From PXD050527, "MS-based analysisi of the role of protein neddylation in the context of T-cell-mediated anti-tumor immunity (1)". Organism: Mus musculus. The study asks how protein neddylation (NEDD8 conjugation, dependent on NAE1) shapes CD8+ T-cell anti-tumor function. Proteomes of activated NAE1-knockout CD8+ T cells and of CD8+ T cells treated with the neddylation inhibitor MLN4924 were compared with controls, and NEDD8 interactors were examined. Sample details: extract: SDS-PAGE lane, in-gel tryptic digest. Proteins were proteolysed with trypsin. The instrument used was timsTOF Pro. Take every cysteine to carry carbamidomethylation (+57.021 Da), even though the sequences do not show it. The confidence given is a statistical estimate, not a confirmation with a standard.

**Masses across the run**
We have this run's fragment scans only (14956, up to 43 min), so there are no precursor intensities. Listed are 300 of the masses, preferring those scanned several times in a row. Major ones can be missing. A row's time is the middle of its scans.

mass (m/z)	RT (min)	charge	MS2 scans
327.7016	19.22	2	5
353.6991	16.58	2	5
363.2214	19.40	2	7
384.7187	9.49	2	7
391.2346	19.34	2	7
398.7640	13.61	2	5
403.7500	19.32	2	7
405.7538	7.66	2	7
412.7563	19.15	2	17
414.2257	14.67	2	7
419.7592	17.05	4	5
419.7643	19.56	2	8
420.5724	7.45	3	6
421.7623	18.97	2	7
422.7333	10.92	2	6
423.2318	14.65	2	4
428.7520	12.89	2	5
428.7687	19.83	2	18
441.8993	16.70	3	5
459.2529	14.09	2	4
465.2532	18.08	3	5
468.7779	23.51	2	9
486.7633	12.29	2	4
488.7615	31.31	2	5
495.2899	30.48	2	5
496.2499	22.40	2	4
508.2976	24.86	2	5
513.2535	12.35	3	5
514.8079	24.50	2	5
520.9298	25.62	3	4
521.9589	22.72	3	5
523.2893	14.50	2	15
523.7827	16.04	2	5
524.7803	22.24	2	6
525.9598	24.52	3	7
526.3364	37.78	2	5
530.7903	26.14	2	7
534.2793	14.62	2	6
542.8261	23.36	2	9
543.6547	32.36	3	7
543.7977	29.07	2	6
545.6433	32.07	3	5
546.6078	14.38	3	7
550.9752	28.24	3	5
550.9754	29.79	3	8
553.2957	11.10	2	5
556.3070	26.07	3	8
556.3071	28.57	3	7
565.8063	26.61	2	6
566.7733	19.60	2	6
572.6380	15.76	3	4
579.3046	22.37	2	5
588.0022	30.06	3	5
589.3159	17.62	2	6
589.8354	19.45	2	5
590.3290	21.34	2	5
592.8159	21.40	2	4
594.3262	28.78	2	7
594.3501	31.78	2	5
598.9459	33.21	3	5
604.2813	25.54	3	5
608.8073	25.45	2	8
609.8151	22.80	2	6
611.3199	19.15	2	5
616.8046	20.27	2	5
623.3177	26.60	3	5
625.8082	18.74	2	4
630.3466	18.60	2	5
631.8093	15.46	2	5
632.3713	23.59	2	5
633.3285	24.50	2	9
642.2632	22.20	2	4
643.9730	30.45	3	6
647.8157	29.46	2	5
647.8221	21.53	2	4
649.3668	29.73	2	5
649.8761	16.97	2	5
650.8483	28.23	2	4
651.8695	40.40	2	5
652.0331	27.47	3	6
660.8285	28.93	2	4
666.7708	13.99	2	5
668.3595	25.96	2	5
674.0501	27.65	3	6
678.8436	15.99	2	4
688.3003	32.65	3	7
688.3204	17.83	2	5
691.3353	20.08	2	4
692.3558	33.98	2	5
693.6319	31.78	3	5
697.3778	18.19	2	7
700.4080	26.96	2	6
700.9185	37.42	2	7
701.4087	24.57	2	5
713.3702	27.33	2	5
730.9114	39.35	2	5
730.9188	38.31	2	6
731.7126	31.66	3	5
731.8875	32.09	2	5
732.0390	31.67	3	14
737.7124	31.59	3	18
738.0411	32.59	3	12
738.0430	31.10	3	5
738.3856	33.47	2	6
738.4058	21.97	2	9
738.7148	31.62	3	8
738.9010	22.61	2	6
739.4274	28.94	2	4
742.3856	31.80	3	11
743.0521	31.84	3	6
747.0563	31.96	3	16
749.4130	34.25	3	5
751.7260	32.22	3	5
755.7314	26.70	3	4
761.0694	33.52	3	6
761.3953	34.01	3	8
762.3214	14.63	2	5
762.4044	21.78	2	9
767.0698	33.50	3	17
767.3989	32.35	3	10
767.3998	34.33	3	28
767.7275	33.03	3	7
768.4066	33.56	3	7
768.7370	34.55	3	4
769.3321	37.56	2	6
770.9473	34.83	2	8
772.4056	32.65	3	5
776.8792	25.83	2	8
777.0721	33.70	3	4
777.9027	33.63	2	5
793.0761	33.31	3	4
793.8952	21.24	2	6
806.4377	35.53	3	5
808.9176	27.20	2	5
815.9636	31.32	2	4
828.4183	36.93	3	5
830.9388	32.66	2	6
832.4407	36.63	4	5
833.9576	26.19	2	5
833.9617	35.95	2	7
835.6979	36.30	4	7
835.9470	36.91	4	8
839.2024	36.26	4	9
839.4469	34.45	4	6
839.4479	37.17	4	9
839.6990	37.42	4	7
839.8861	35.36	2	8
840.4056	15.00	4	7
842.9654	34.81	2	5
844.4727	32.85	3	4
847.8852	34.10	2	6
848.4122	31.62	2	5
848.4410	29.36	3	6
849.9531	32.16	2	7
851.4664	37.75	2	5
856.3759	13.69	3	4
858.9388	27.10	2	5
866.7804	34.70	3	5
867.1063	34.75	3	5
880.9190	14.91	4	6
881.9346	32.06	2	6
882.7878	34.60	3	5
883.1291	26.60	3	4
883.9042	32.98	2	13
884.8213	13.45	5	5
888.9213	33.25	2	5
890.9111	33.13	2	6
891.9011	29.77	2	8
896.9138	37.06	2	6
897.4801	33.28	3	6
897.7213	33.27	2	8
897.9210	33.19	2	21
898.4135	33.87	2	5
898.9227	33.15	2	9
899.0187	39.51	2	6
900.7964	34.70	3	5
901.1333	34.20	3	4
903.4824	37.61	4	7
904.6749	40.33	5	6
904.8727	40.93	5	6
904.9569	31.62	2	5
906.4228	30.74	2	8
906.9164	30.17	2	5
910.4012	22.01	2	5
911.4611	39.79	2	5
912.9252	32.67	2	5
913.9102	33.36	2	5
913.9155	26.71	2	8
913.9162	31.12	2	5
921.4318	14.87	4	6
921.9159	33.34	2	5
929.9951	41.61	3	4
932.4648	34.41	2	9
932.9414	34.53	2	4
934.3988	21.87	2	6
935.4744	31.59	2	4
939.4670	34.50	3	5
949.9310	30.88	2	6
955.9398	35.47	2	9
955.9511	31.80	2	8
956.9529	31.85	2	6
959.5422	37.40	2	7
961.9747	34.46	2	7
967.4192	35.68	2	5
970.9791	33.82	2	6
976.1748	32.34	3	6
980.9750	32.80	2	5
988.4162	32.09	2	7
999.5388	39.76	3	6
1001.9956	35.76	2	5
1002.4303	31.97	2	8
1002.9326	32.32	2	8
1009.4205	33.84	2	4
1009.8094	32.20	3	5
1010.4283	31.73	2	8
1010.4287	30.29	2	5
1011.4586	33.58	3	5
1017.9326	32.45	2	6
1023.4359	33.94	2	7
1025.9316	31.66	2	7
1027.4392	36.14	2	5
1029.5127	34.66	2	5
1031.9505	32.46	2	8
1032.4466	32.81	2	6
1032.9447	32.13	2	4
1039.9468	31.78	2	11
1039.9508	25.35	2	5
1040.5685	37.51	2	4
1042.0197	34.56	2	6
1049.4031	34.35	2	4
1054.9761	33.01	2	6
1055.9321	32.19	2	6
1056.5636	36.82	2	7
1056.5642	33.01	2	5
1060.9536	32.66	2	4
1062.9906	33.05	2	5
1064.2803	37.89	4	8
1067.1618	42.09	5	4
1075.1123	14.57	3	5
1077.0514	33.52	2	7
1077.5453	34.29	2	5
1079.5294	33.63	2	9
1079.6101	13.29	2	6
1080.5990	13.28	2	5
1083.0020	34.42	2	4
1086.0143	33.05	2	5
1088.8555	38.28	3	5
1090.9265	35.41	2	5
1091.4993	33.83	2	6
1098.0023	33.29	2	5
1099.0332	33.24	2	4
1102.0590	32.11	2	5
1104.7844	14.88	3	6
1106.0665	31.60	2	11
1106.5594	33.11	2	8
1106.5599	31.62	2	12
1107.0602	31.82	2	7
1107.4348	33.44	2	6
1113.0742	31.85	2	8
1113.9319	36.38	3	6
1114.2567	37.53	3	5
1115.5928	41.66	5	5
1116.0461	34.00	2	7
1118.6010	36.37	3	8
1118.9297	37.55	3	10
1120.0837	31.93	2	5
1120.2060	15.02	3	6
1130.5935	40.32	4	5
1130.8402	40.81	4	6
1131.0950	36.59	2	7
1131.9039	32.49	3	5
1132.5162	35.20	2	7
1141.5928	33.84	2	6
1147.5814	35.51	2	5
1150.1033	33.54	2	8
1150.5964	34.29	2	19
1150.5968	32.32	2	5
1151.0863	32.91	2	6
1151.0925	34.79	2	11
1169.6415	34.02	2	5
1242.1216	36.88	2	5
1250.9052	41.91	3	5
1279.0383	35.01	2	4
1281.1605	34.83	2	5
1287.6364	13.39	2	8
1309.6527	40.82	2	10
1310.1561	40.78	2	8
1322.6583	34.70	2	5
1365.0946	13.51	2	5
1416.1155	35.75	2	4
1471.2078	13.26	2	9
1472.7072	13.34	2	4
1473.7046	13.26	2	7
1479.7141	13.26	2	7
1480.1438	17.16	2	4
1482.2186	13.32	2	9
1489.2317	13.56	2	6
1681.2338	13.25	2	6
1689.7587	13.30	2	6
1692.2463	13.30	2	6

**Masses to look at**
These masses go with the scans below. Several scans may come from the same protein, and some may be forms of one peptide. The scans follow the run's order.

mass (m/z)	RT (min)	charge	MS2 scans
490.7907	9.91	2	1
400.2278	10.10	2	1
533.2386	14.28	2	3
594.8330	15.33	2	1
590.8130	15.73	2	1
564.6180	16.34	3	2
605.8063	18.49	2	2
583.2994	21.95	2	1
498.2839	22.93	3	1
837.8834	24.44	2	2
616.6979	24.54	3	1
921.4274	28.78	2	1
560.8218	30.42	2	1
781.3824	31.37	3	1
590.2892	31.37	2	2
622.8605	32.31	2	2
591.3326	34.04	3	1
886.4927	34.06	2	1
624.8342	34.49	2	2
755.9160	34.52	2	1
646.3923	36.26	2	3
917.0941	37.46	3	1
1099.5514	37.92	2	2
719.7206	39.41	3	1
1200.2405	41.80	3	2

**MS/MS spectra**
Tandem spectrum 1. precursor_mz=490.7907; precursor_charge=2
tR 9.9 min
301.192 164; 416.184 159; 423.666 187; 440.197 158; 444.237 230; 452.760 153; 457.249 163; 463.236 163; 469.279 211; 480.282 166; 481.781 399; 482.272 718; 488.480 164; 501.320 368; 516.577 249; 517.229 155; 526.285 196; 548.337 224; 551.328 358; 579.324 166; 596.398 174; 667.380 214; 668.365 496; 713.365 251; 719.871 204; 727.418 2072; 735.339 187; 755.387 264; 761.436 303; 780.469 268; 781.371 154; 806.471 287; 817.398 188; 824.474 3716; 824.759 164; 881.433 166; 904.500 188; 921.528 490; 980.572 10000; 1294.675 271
Identified fragments: 501.320 is y4 | 727.418 is y6 | 824.474 is y7 | 579.324 is b5 | 463.236 is b4-NH3 | 551.328 is a5 | 481.781 is precursor-H2O++ | 482.272 is precursor-NH3++
Match: RPPEVQVR, probability 0.90

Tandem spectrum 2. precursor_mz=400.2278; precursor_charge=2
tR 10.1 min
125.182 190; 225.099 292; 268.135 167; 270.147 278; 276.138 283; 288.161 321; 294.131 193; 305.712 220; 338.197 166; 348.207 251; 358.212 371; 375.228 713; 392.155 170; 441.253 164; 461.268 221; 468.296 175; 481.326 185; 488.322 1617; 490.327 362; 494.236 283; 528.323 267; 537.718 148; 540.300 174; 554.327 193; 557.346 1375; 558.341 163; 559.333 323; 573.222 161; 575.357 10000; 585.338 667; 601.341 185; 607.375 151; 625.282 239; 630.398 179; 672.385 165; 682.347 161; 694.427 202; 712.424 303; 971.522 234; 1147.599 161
Identified fragments: 375.228 is y3 | 488.322 is y4 | 575.357 is y5 | 712.424 is y6 | 225.099 is b2 | 358.212 is y3-NH3 | 557.346 is y5-H2O | 494.236 is b5-H2O
Match: SHSLSIR, probability 0.95

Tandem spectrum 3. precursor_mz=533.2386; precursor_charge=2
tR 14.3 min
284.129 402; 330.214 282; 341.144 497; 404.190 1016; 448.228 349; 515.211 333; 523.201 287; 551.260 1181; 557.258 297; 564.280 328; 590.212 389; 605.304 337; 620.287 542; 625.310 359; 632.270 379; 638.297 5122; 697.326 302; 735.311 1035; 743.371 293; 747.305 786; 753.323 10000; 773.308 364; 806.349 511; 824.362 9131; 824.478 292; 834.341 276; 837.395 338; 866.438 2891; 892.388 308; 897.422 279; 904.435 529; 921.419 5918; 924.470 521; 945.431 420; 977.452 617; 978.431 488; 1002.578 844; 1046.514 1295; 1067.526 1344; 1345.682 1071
Identified fragments: 404.190 is y3 | 551.260 is y4 | 638.297 is y5 | 753.323 is y6 | 824.362 is y7 | 921.419 is y8 | 978.431 is y9 | 515.211 is b6 | 620.287 is y5-H2O | 735.311 is y6-H2O | 806.349 is y7-H2O | 632.270 is internal-PADSFN
Match: SGPADSFNDR, probability 0.99

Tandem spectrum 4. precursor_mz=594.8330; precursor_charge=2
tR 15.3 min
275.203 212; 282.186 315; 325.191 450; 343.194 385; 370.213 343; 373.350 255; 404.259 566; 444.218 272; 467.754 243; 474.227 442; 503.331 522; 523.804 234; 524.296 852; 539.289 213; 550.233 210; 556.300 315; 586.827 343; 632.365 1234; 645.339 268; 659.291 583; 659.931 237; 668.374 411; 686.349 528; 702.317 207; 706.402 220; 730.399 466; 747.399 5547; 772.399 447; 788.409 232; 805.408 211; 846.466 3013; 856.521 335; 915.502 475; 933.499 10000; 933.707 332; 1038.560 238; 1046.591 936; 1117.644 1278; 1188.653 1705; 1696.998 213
Identified fragments: 275.203 is y2 | 404.259 is y3 | 503.331 is y4 | 632.365 is y5 | 747.399 is y6 | 846.466 is y7 | 933.499 is y8 | 1046.591 is y9 | 523.804 is y9++ | 1117.644 is y10 | 343.194 is b4 | 686.349 is b7 | 915.502 is y8-H2O | 325.191 is b4-H2O | 539.289 is b6-H2O | 1188.653 is precursor
Match: AALSVDEVEKK, probability 0.99

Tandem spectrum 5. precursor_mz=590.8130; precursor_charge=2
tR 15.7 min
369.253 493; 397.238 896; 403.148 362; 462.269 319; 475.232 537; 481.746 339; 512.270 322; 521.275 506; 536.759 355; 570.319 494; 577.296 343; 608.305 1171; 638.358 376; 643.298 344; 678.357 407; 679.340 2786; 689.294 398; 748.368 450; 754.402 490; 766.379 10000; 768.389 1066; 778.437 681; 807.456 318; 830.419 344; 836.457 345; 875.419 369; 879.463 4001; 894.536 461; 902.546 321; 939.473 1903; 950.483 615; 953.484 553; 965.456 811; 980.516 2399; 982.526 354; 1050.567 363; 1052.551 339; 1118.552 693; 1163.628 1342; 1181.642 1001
Identified fragments: 521.275 is y5 | 608.305 is y6 | 679.340 is y7 | 766.379 is y8 | 879.463 is y9 | 980.516 is y10 | 748.368 is y8-H2O | 481.746 is y10-H2O++
Match: SLTISASGSTTR, probability 0.99

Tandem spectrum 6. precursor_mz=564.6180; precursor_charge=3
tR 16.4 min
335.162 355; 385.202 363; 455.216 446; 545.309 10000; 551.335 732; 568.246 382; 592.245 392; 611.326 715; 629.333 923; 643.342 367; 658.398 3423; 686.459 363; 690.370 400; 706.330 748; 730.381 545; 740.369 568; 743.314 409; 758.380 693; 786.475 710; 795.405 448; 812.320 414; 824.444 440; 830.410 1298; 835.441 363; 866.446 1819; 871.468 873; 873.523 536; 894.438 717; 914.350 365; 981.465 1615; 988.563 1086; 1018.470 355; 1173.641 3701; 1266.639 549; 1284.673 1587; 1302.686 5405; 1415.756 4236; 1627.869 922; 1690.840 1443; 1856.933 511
Identified fragments: 545.309 is y5 | 658.398 is y6 | 786.475 is y7 | 873.523 is y8 | 988.563 is y9 | 1173.641 is y11 | 1302.686 is y12 | 1415.756 is y13 | 1284.673 is y12-H2O | 455.216 is b4-CH4SO
Match: EM[Oxidation]LEGQDSKLPSSVR, probability 0.99

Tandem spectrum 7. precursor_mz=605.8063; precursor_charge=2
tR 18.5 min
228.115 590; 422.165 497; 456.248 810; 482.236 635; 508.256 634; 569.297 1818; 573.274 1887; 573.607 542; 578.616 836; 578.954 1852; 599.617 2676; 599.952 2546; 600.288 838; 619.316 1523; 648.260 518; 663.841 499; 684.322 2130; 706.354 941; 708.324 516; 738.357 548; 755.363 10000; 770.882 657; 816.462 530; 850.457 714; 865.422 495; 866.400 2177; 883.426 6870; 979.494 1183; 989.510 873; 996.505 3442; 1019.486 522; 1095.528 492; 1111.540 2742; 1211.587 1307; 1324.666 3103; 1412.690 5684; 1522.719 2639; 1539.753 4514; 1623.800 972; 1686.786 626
Identified fragments: 569.297 is y5 | 684.322 is y6 | 755.363 is y7 | 883.426 is y8 | 996.505 is y9 | 1111.540 is y10 | 456.248 is b4 | 866.400 is y8-NH3
Match: VDLQADYSTAK, probability 0.99

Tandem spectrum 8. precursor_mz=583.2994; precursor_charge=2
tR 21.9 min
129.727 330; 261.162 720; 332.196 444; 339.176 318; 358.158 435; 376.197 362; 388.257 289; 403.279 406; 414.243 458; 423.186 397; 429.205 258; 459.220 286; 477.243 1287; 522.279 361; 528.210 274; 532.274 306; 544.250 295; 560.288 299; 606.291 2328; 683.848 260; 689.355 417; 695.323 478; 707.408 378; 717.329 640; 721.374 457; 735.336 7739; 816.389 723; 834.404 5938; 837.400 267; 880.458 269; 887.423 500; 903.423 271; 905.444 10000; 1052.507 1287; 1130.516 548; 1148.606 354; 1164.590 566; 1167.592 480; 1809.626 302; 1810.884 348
Identified fragments: 376.197 is y4 | 477.243 is y5 | 606.291 is y6 | 735.336 is y7 | 834.404 is y8 | 905.444 is y9 | 1052.507 is y10 | 261.162 is b2 | 332.196 is b3 | 689.355 is b6 | 717.329 is y7-H2O | 816.389 is y8-H2O | 887.423 is y9-H2O | 429.205 is internal-AVEE
Match: LFAVEETGGSR, probability 0.99

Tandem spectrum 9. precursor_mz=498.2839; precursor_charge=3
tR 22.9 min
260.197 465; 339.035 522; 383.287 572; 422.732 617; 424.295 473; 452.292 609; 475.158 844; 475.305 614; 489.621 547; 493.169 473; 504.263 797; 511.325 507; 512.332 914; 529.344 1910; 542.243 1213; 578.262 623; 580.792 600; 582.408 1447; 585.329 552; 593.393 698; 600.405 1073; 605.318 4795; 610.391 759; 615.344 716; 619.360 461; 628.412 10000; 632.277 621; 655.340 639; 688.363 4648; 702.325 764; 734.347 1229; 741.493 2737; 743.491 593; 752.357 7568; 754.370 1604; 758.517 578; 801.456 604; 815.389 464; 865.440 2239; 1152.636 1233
Identified fragments: 260.197 is y2 | 504.263 is y4 | 605.318 is y5 | 752.357 is y6 | 865.440 is y7 | 529.344 is b5 | 628.412 is b6 | 741.493 is b7 | 734.347 is y6-H2O | 424.295 is b4-H2O | 511.325 is b5-H2O | 610.391 is b6-H2O
Match: KIISSVIM[Oxidation]TEDIK, probability 0.99

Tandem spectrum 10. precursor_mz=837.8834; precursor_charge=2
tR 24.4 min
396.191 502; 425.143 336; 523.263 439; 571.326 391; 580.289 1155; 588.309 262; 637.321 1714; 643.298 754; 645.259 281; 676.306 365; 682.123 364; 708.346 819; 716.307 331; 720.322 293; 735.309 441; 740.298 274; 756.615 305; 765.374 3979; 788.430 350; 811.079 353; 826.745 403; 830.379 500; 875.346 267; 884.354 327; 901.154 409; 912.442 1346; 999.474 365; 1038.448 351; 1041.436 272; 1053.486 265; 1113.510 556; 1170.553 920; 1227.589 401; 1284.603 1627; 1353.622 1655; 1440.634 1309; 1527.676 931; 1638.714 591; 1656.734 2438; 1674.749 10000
Identified fragments: 708.346 is y6 | 999.474 is y8 | 676.306 is b6 | 1353.622 is b12
Match: FQEPSSQYSLADM[Oxidation]R, probability 0.90

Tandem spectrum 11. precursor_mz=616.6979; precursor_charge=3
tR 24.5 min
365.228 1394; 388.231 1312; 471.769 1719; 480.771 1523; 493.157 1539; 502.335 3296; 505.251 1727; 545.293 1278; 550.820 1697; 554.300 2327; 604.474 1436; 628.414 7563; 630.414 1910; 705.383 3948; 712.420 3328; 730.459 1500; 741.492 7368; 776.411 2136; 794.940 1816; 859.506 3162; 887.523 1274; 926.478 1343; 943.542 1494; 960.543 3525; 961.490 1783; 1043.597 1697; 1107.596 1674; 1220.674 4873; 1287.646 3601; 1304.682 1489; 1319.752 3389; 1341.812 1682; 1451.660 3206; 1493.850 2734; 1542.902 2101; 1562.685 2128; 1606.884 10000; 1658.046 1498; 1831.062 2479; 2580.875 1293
Compared with scan 9, this peptide measures about 355.24 Da heavier. The peaks in common include that scan's b6 and b7. Moved by the same mass: that scan's y4 to 859.506 (y7 here), y5 to 960.543 (y8 here), y6 to 1107.596 (y9 here), y7 to 1220.674 (y10 here).
Identified fragments: 502.335 is y4 | 730.459 is y6 | 859.506 is y7 | 960.543 is y8 | 480.771 is y8++ | 1107.596 is y9 | 554.300 is y9++ | 1220.674 is y10 | 1319.752 is y11 | 1606.884 is y14 | 628.414 is b6 | 741.492 is b7 | 471.769 is y8-H2O++ | 545.293 is y9-H2O++ | 794.940 is y14-H2O++
Match: KIISSVIM[Oxidation]TEDIKLNK, probability 0.90

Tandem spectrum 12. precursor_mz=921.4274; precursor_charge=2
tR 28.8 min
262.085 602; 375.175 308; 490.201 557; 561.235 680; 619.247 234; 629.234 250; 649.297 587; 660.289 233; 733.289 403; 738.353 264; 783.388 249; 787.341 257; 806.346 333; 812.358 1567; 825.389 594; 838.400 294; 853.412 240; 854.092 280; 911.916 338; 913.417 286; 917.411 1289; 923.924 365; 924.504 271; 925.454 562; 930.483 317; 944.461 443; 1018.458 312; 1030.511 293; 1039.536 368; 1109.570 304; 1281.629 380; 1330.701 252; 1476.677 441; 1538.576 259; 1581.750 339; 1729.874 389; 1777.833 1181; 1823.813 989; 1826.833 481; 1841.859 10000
Identified fragments: 649.297 is y5 | 812.358 is y6 | 925.454 is y7 | 1109.570 is y9 | 1281.629 is y11 | 262.085 is b2 | 375.175 is b3 | 490.201 is b4 | 561.235 is b5 | 733.289 is b7 | 917.411 is b9 | 1030.511 is b10 | 853.412 is b9-CH4SO
Match: NM[Oxidation]IDAGDALIYM[Oxidation]EPEK, probability 0.99

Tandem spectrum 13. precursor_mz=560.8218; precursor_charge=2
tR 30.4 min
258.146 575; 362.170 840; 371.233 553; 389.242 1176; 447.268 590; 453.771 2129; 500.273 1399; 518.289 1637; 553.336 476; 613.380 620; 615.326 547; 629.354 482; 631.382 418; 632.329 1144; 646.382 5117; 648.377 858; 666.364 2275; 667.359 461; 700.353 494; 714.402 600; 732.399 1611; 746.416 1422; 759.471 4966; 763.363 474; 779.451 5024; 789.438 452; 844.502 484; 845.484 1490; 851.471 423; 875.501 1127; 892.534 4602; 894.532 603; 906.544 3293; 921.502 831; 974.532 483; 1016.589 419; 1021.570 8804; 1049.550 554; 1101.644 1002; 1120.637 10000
Identified fragments: 389.242 is y3 | 518.289 is y4 | 646.382 is y5 | 759.471 is y6 | 906.544 is y7 | 453.771 is y7++ | 1021.570 is y8 | 362.170 is b3 | 732.399 is b6 | 845.484 is b7 | 974.532 is b8 | 258.146 is y2-H2O | 371.233 is y3-H2O | 500.273 is y4-H2O | 629.354 is y5-NH3 | 714.402 is b6-H2O | 1120.637 is precursor
Match: VDFLKEIEK, probability 0.99

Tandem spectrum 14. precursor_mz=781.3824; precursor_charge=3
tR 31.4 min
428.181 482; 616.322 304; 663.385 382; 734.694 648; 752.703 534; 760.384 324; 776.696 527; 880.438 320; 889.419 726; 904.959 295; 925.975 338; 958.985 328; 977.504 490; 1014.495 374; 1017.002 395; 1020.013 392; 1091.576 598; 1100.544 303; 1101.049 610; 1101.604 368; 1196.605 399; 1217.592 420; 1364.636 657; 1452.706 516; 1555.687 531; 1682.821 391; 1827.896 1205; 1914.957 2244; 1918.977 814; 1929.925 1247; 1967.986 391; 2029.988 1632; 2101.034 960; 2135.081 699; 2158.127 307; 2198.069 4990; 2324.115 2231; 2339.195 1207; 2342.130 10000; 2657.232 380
Compared with scan 3, this peptide measures about 1276.66 Da heavier. Moved by the same mass: that scan's y4 to 1827.896 (y16 here), y5 to 1914.957 (y17 here), y6 to 2029.988 (y18 here), y7 to 2101.034 (y19 here), y8 to 2198.069 (y20 here).
Identified fragments: 1196.605 is y11 | 1827.896 is y16 | 1914.957 is y17 | 2029.988 is y18 | 2101.034 is y19 | 2198.069 is y20 | 428.181 is b5 | 1364.636 is b13 | 2342.130 is precursor
Match: SGPADSFNDRVFASEM[Oxidation]NAGIIK, probability 0.90

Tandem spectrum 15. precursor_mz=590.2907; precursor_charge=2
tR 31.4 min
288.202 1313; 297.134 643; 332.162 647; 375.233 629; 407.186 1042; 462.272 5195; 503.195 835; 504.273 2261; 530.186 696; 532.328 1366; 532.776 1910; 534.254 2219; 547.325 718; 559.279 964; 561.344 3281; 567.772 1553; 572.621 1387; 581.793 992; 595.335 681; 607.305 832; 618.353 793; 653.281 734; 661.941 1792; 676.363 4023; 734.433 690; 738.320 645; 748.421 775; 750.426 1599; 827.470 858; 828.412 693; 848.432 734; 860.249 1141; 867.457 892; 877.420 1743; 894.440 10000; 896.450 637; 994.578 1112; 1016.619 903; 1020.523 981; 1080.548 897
Identified fragments: 375.233 is y3 | 462.272 is y4 | 561.344 is y5 | 676.363 is y6 | 894.440 is y7 | 504.273 is y8++ | 532.776 is y9++ | 877.420 is y7-NH3 | 332.162 is internal-IW[Dioxidation]
Match: DGIW[Dioxidation]DVSVTR, probability 0.90

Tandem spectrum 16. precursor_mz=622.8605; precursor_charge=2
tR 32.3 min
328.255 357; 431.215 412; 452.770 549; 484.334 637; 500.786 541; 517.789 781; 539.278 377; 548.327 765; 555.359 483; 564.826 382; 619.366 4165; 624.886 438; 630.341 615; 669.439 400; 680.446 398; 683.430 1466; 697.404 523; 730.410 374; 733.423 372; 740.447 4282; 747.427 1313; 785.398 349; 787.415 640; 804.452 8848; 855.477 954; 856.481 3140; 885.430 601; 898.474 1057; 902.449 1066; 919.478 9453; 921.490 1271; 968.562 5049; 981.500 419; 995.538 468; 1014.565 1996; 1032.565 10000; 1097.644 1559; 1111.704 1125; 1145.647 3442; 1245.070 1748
Identified fragments: 548.327 is y4 | 619.366 is y5 | 747.427 is y6 | 804.452 is y7 | 919.478 is y8 | 1032.565 is y9 | 1145.647 is y10 | 683.430 is y6-CH4SO | 740.447 is y7-CH4SO | 787.415 is y7-NH3 | 855.477 is y8-CH4SO | 902.449 is y8-NH3 | 968.562 is y9-CH4SO
Match: VLLDGQALM[Oxidation]LR, probability 0.99

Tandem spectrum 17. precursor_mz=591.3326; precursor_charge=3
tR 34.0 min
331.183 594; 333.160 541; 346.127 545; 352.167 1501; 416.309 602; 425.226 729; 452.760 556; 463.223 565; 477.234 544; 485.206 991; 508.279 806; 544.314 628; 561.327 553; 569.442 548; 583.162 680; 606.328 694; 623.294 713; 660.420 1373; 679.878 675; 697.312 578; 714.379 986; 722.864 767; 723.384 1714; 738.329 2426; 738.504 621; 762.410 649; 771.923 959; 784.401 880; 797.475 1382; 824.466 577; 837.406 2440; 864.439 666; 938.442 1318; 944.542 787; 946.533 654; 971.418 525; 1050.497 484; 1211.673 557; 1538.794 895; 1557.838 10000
Identified fragments: 561.327 is y5 | 1557.838 is y14 | 606.328 is b11++
Match: TLISENAVFHVDLVSK, probability 0.90

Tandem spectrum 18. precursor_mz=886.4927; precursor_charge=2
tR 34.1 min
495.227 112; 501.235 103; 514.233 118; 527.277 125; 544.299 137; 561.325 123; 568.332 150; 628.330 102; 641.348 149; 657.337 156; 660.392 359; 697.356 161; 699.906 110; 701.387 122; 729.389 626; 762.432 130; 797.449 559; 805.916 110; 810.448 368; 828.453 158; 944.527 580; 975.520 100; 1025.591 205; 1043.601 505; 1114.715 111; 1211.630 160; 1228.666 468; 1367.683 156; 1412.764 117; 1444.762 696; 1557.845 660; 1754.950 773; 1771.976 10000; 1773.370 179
Identified fragments: 561.325 is y5 | 660.392 is y6 | 797.449 is y7 | 944.527 is y8 | 1043.601 is y9 | 1228.666 is y11 | 1444.762 is y13 | 1557.845 is y14 | 544.299 is b5 | 729.389 is b7 | 828.453 is b8 | 975.520 is b9 | 1211.630 is b11 | 1025.591 is y9-H2O | 810.448 is b8-H2O | 701.387 is a7 | 1771.976 is precursor
Match: TLISENAVFHVDLVSK, probability 0.99

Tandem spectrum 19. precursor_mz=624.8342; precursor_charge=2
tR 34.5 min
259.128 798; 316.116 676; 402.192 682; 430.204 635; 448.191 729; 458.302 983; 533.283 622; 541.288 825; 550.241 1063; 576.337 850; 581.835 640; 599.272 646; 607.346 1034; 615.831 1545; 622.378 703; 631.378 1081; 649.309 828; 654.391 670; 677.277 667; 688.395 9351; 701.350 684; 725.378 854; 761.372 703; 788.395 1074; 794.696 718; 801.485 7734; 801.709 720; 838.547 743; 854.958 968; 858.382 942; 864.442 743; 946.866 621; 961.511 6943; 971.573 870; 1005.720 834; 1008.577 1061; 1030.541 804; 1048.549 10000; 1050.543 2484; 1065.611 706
Identified fragments: 631.378 is y5 | 688.395 is y6 | 801.485 is y7 | 961.511 is y8 | 1048.549 is y9 | 448.191 is b4 | 1030.541 is y9-H2O | 858.382 is b8-H2O | 615.831 is precursor-H2O++ | 316.116 is internal-GEE
Match: SLSCLGEELLK, probability 0.99

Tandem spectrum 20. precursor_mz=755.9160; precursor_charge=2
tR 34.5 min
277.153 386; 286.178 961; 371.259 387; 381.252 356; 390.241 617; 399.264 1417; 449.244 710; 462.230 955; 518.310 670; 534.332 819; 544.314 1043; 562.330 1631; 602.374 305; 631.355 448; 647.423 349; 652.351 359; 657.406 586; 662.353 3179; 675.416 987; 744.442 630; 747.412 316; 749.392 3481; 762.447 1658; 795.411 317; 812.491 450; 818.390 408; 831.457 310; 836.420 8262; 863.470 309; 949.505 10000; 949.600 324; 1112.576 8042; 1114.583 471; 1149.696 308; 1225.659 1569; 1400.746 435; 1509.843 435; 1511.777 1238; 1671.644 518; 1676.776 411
Identified fragments: 462.230 is y4 | 662.353 is y6 | 749.392 is y7 | 836.420 is y8 | 949.505 is y9 | 1112.576 is y10 | 1225.659 is y11 | 286.178 is b3 | 399.264 is b4 | 562.330 is b5 | 675.416 is b6 | 762.447 is b7 | 381.252 is b4-H2O | 544.314 is b5-H2O | 657.406 is b6-H2O | 744.442 is b7-H2O | 534.332 is a5 | 647.423 is a6 | 747.412 is precursor-NH3++ | 390.241 is internal-LLY
Match: TALLYLSSSLGTER, probability 0.99

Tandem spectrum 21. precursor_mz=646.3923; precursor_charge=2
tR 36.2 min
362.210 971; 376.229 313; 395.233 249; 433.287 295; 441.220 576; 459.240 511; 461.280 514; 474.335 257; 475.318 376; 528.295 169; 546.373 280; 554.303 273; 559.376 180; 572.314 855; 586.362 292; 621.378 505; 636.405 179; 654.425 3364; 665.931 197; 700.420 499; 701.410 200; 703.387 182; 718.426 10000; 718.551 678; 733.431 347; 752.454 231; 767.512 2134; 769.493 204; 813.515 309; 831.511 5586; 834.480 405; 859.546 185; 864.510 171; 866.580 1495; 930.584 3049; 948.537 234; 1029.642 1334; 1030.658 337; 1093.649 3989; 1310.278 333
Identified fragments: 474.335 is y4 | 621.378 is y5 | 718.426 is y6 | 831.511 is y7 | 930.584 is y8 | 1093.649 is y9 | 362.210 is b3 | 461.280 is b4 | 654.425 is y6-CH4SO | 700.420 is y6-H2O | 767.512 is y7-CH4SO | 866.580 is y8-CH4SO | 1029.642 is y9-CH4SO | 433.287 is a4 | 376.229 is internal-YVL
Match: VVYVLPM[Oxidation]LTIK, probability 0.99

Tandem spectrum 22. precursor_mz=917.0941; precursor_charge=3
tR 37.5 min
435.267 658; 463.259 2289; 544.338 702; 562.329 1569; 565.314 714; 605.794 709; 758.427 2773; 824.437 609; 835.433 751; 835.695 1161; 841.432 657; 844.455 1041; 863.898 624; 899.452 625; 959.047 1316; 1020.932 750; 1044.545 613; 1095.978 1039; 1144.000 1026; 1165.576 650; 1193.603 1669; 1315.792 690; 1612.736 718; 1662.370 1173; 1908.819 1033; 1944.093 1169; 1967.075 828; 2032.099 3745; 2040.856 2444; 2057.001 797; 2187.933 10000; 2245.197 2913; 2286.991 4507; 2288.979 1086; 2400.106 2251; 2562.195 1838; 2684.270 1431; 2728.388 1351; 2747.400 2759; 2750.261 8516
Identified fragments: 565.314 is y4 | 841.432 is y6 | 2040.856 is y16 | 1020.932 is y16++ | 2187.933 is y17 | 2286.991 is y18 | 1144.000 is y18++ | 2400.106 is y19 | 463.259 is b4 | 562.329 is b5 | 1908.819 is b16 | 435.267 is a4
Match: VSYLVFDEADRM[Oxidation]FDM[Oxidation]GFEYQVR, probability 0.90

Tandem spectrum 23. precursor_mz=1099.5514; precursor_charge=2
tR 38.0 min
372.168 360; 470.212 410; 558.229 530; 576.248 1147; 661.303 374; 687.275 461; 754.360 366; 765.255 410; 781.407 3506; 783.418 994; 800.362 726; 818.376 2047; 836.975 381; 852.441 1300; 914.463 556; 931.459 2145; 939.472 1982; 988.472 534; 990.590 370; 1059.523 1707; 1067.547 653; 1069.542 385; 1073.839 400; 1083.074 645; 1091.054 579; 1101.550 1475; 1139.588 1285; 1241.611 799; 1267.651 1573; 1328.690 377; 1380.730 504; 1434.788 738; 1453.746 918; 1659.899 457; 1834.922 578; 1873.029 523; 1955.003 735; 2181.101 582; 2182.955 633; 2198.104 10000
Identified fragments: 470.212 is y3 | 781.407 is y6 | 852.441 is y7 | 939.472 is y8 | 1139.588 is y10 | 1267.651 is y12 | 1380.730 is y13 | 576.248 is b5 | 818.376 is b7 | 931.459 is b8 | 988.472 is b9 | 1059.523 is b10 | 372.168 is b3-H2O | 558.229 is b5-H2O | 687.275 is b6-H2O | 800.362 is b7-H2O | 1241.611 is b12-H2O | 1067.547 is precursor-CH4SO++ | 1091.054 is precursor-NH3++ | 2198.104 is precursor
Match: ELM[Oxidation]GEEILGASLSAPLTCYK, probability 0.90

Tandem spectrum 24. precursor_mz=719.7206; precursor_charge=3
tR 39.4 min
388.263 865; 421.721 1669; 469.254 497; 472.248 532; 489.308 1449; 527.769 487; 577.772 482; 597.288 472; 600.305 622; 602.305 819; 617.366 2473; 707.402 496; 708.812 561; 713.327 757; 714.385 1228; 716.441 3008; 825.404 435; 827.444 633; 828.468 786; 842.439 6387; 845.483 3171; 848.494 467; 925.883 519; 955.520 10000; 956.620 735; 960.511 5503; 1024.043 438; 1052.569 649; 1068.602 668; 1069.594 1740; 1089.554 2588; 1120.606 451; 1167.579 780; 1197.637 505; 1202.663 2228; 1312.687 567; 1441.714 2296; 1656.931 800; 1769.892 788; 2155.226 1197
Identified fragments: 388.263 is y3 | 489.308 is y4 | 617.366 is y5 | 716.441 is y6 | 845.483 is y7 | 960.511 is y8 | 1089.554 is y9 | 1202.663 is y10 | 472.248 is b4 | 714.385 is b6 | 842.439 is b7 | 421.721 is b7++ | 955.520 is b8 | 1068.602 is b9 | 1197.637 is b10 | 1312.687 is b11 | 1441.714 is b12 | 1769.892 is b15 | 828.468 is y7-NH3 | 825.404 is b7-NH3 | 469.254 is b8-H2O++
Match: LDDKEIQILEDEVQTLQK, probability 0.99

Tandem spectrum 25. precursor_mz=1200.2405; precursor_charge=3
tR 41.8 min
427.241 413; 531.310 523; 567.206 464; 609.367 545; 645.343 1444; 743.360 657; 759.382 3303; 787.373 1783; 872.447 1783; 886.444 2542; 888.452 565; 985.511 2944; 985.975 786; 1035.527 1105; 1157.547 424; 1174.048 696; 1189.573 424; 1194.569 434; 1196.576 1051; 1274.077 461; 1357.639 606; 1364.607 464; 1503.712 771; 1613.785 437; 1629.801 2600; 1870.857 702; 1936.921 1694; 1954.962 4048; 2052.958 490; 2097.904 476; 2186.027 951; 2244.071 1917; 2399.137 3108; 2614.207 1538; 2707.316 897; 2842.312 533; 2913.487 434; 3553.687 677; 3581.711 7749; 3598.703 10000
Identified fragments: 645.343 is y5 | 759.382 is y6 | 1035.527 is y8 | 1629.801 is y12 | 1954.962 is y15 | 2614.207 is y21 | 787.373 is b7 | 886.444 is b8 | 985.511 is b9 | 1870.857 is b17 | 1936.921 is y15-H2O | 2052.958 is y16-NH3 | 1194.569 is precursor-NH3+++ | 3598.703 is precursor
Match: TPEVTCVVVDVSQDDPEVQFTW[Dioxidation]YINNEQVR, probability 0.35

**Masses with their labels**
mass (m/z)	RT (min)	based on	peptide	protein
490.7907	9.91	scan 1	RPPEVQVR	Ikbke
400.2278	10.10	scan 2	SHSLSIR	Wdr37
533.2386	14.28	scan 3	SGPADSFNDR	Lars1
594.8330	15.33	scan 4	AALSVDEVEKK	Eif4g1
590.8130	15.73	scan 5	SLTISASGSTTR	Dmxl1
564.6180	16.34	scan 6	EM[Oxidation]LEGQDSKLPSSVR	Wdr37
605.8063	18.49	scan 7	VDLQADYSTAK	Ikbke
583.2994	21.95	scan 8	LFAVEETGGSR	Ikbke
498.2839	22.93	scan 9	KIISSVIM[Oxidation]TEDIK	Eif4g1
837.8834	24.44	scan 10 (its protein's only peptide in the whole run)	FQEPSSQYSLADM[Oxidation]R	Shoc1 (rests on one peptide)
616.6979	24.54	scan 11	KIISSVIM[Oxidation]TEDIKLNK	Eif4g1
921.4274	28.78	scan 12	NM[Oxidation]IDAGDALIYM[Oxidation]EPEK	Lars1
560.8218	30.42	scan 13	VDFLKEIEK	Lars1
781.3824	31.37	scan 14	SGPADSFNDRVFASEM[Oxidation]NAGIIK	Lars1
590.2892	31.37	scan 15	DGIW[Dioxidation]DVSVTR	Wdr37
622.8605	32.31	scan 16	VLLDGQALM[Oxidation]LR	Ikbke
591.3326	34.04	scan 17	TLISENAVFHVDLVSK	Lars1
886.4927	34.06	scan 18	TLISENAVFHVDLVSK	Lars1
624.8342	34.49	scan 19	SLSCLGEELLK	Ikbke
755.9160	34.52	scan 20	TALLYLSSSLGTER	Ikbke
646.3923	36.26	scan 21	VVYVLPM[Oxidation]LTIK	Lars1
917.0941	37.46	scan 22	VSYLVFDEADRM[Oxidation]FDM[Oxidation]GFEYQVR	Ddx42
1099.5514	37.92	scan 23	ELM[Oxidation]GEEILGASLSAPLTCYK	Lars1
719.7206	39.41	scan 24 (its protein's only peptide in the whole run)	LDDKEIQILEDEVQTLQK	Haus3 (rests on one peptide)
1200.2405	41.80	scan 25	TPEVTCVVVDVSQDDPEVQFTW[Dioxidation]YINNEQVR (only a guess)	-

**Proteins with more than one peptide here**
- Scans 1, 7, 8, 16, 19 and 20: 6 peptides of Inhibitor of nuclear factor kappa-B kinase subunit epsilon (Ikbke, Q9R0T8). These scans cover residues 47-54, 70-80, 408-418, 433-443, 465-478 and 521-531 of its 717 residues.
- Scans 2, 6 and 15: 3 peptides of WD repeat-containing protein 37 (Wdr37, Q8CBE3). These scans cover residues 20-26, 41-55 and 157-166 of its 496 residues.
- Scans 3, 12, 13, 14, 17, 18, 21 and 23: 7 peptides of Leucine--tRNA ligase, cytoplasmic (Lars1, Q8BMJ2). These scans cover residues 10-18, 353-383, 499-514, 788-809 and 1141-1156 of its 1178 residues.
- Scans 4, 9 and 11: 3 peptides of Eukaryotic translation initiation factor 4 gamma 1 (Eif4g1, Q6NZJ6). These scans cover residues 718-733 and 1235-1245 of its 1600 residues.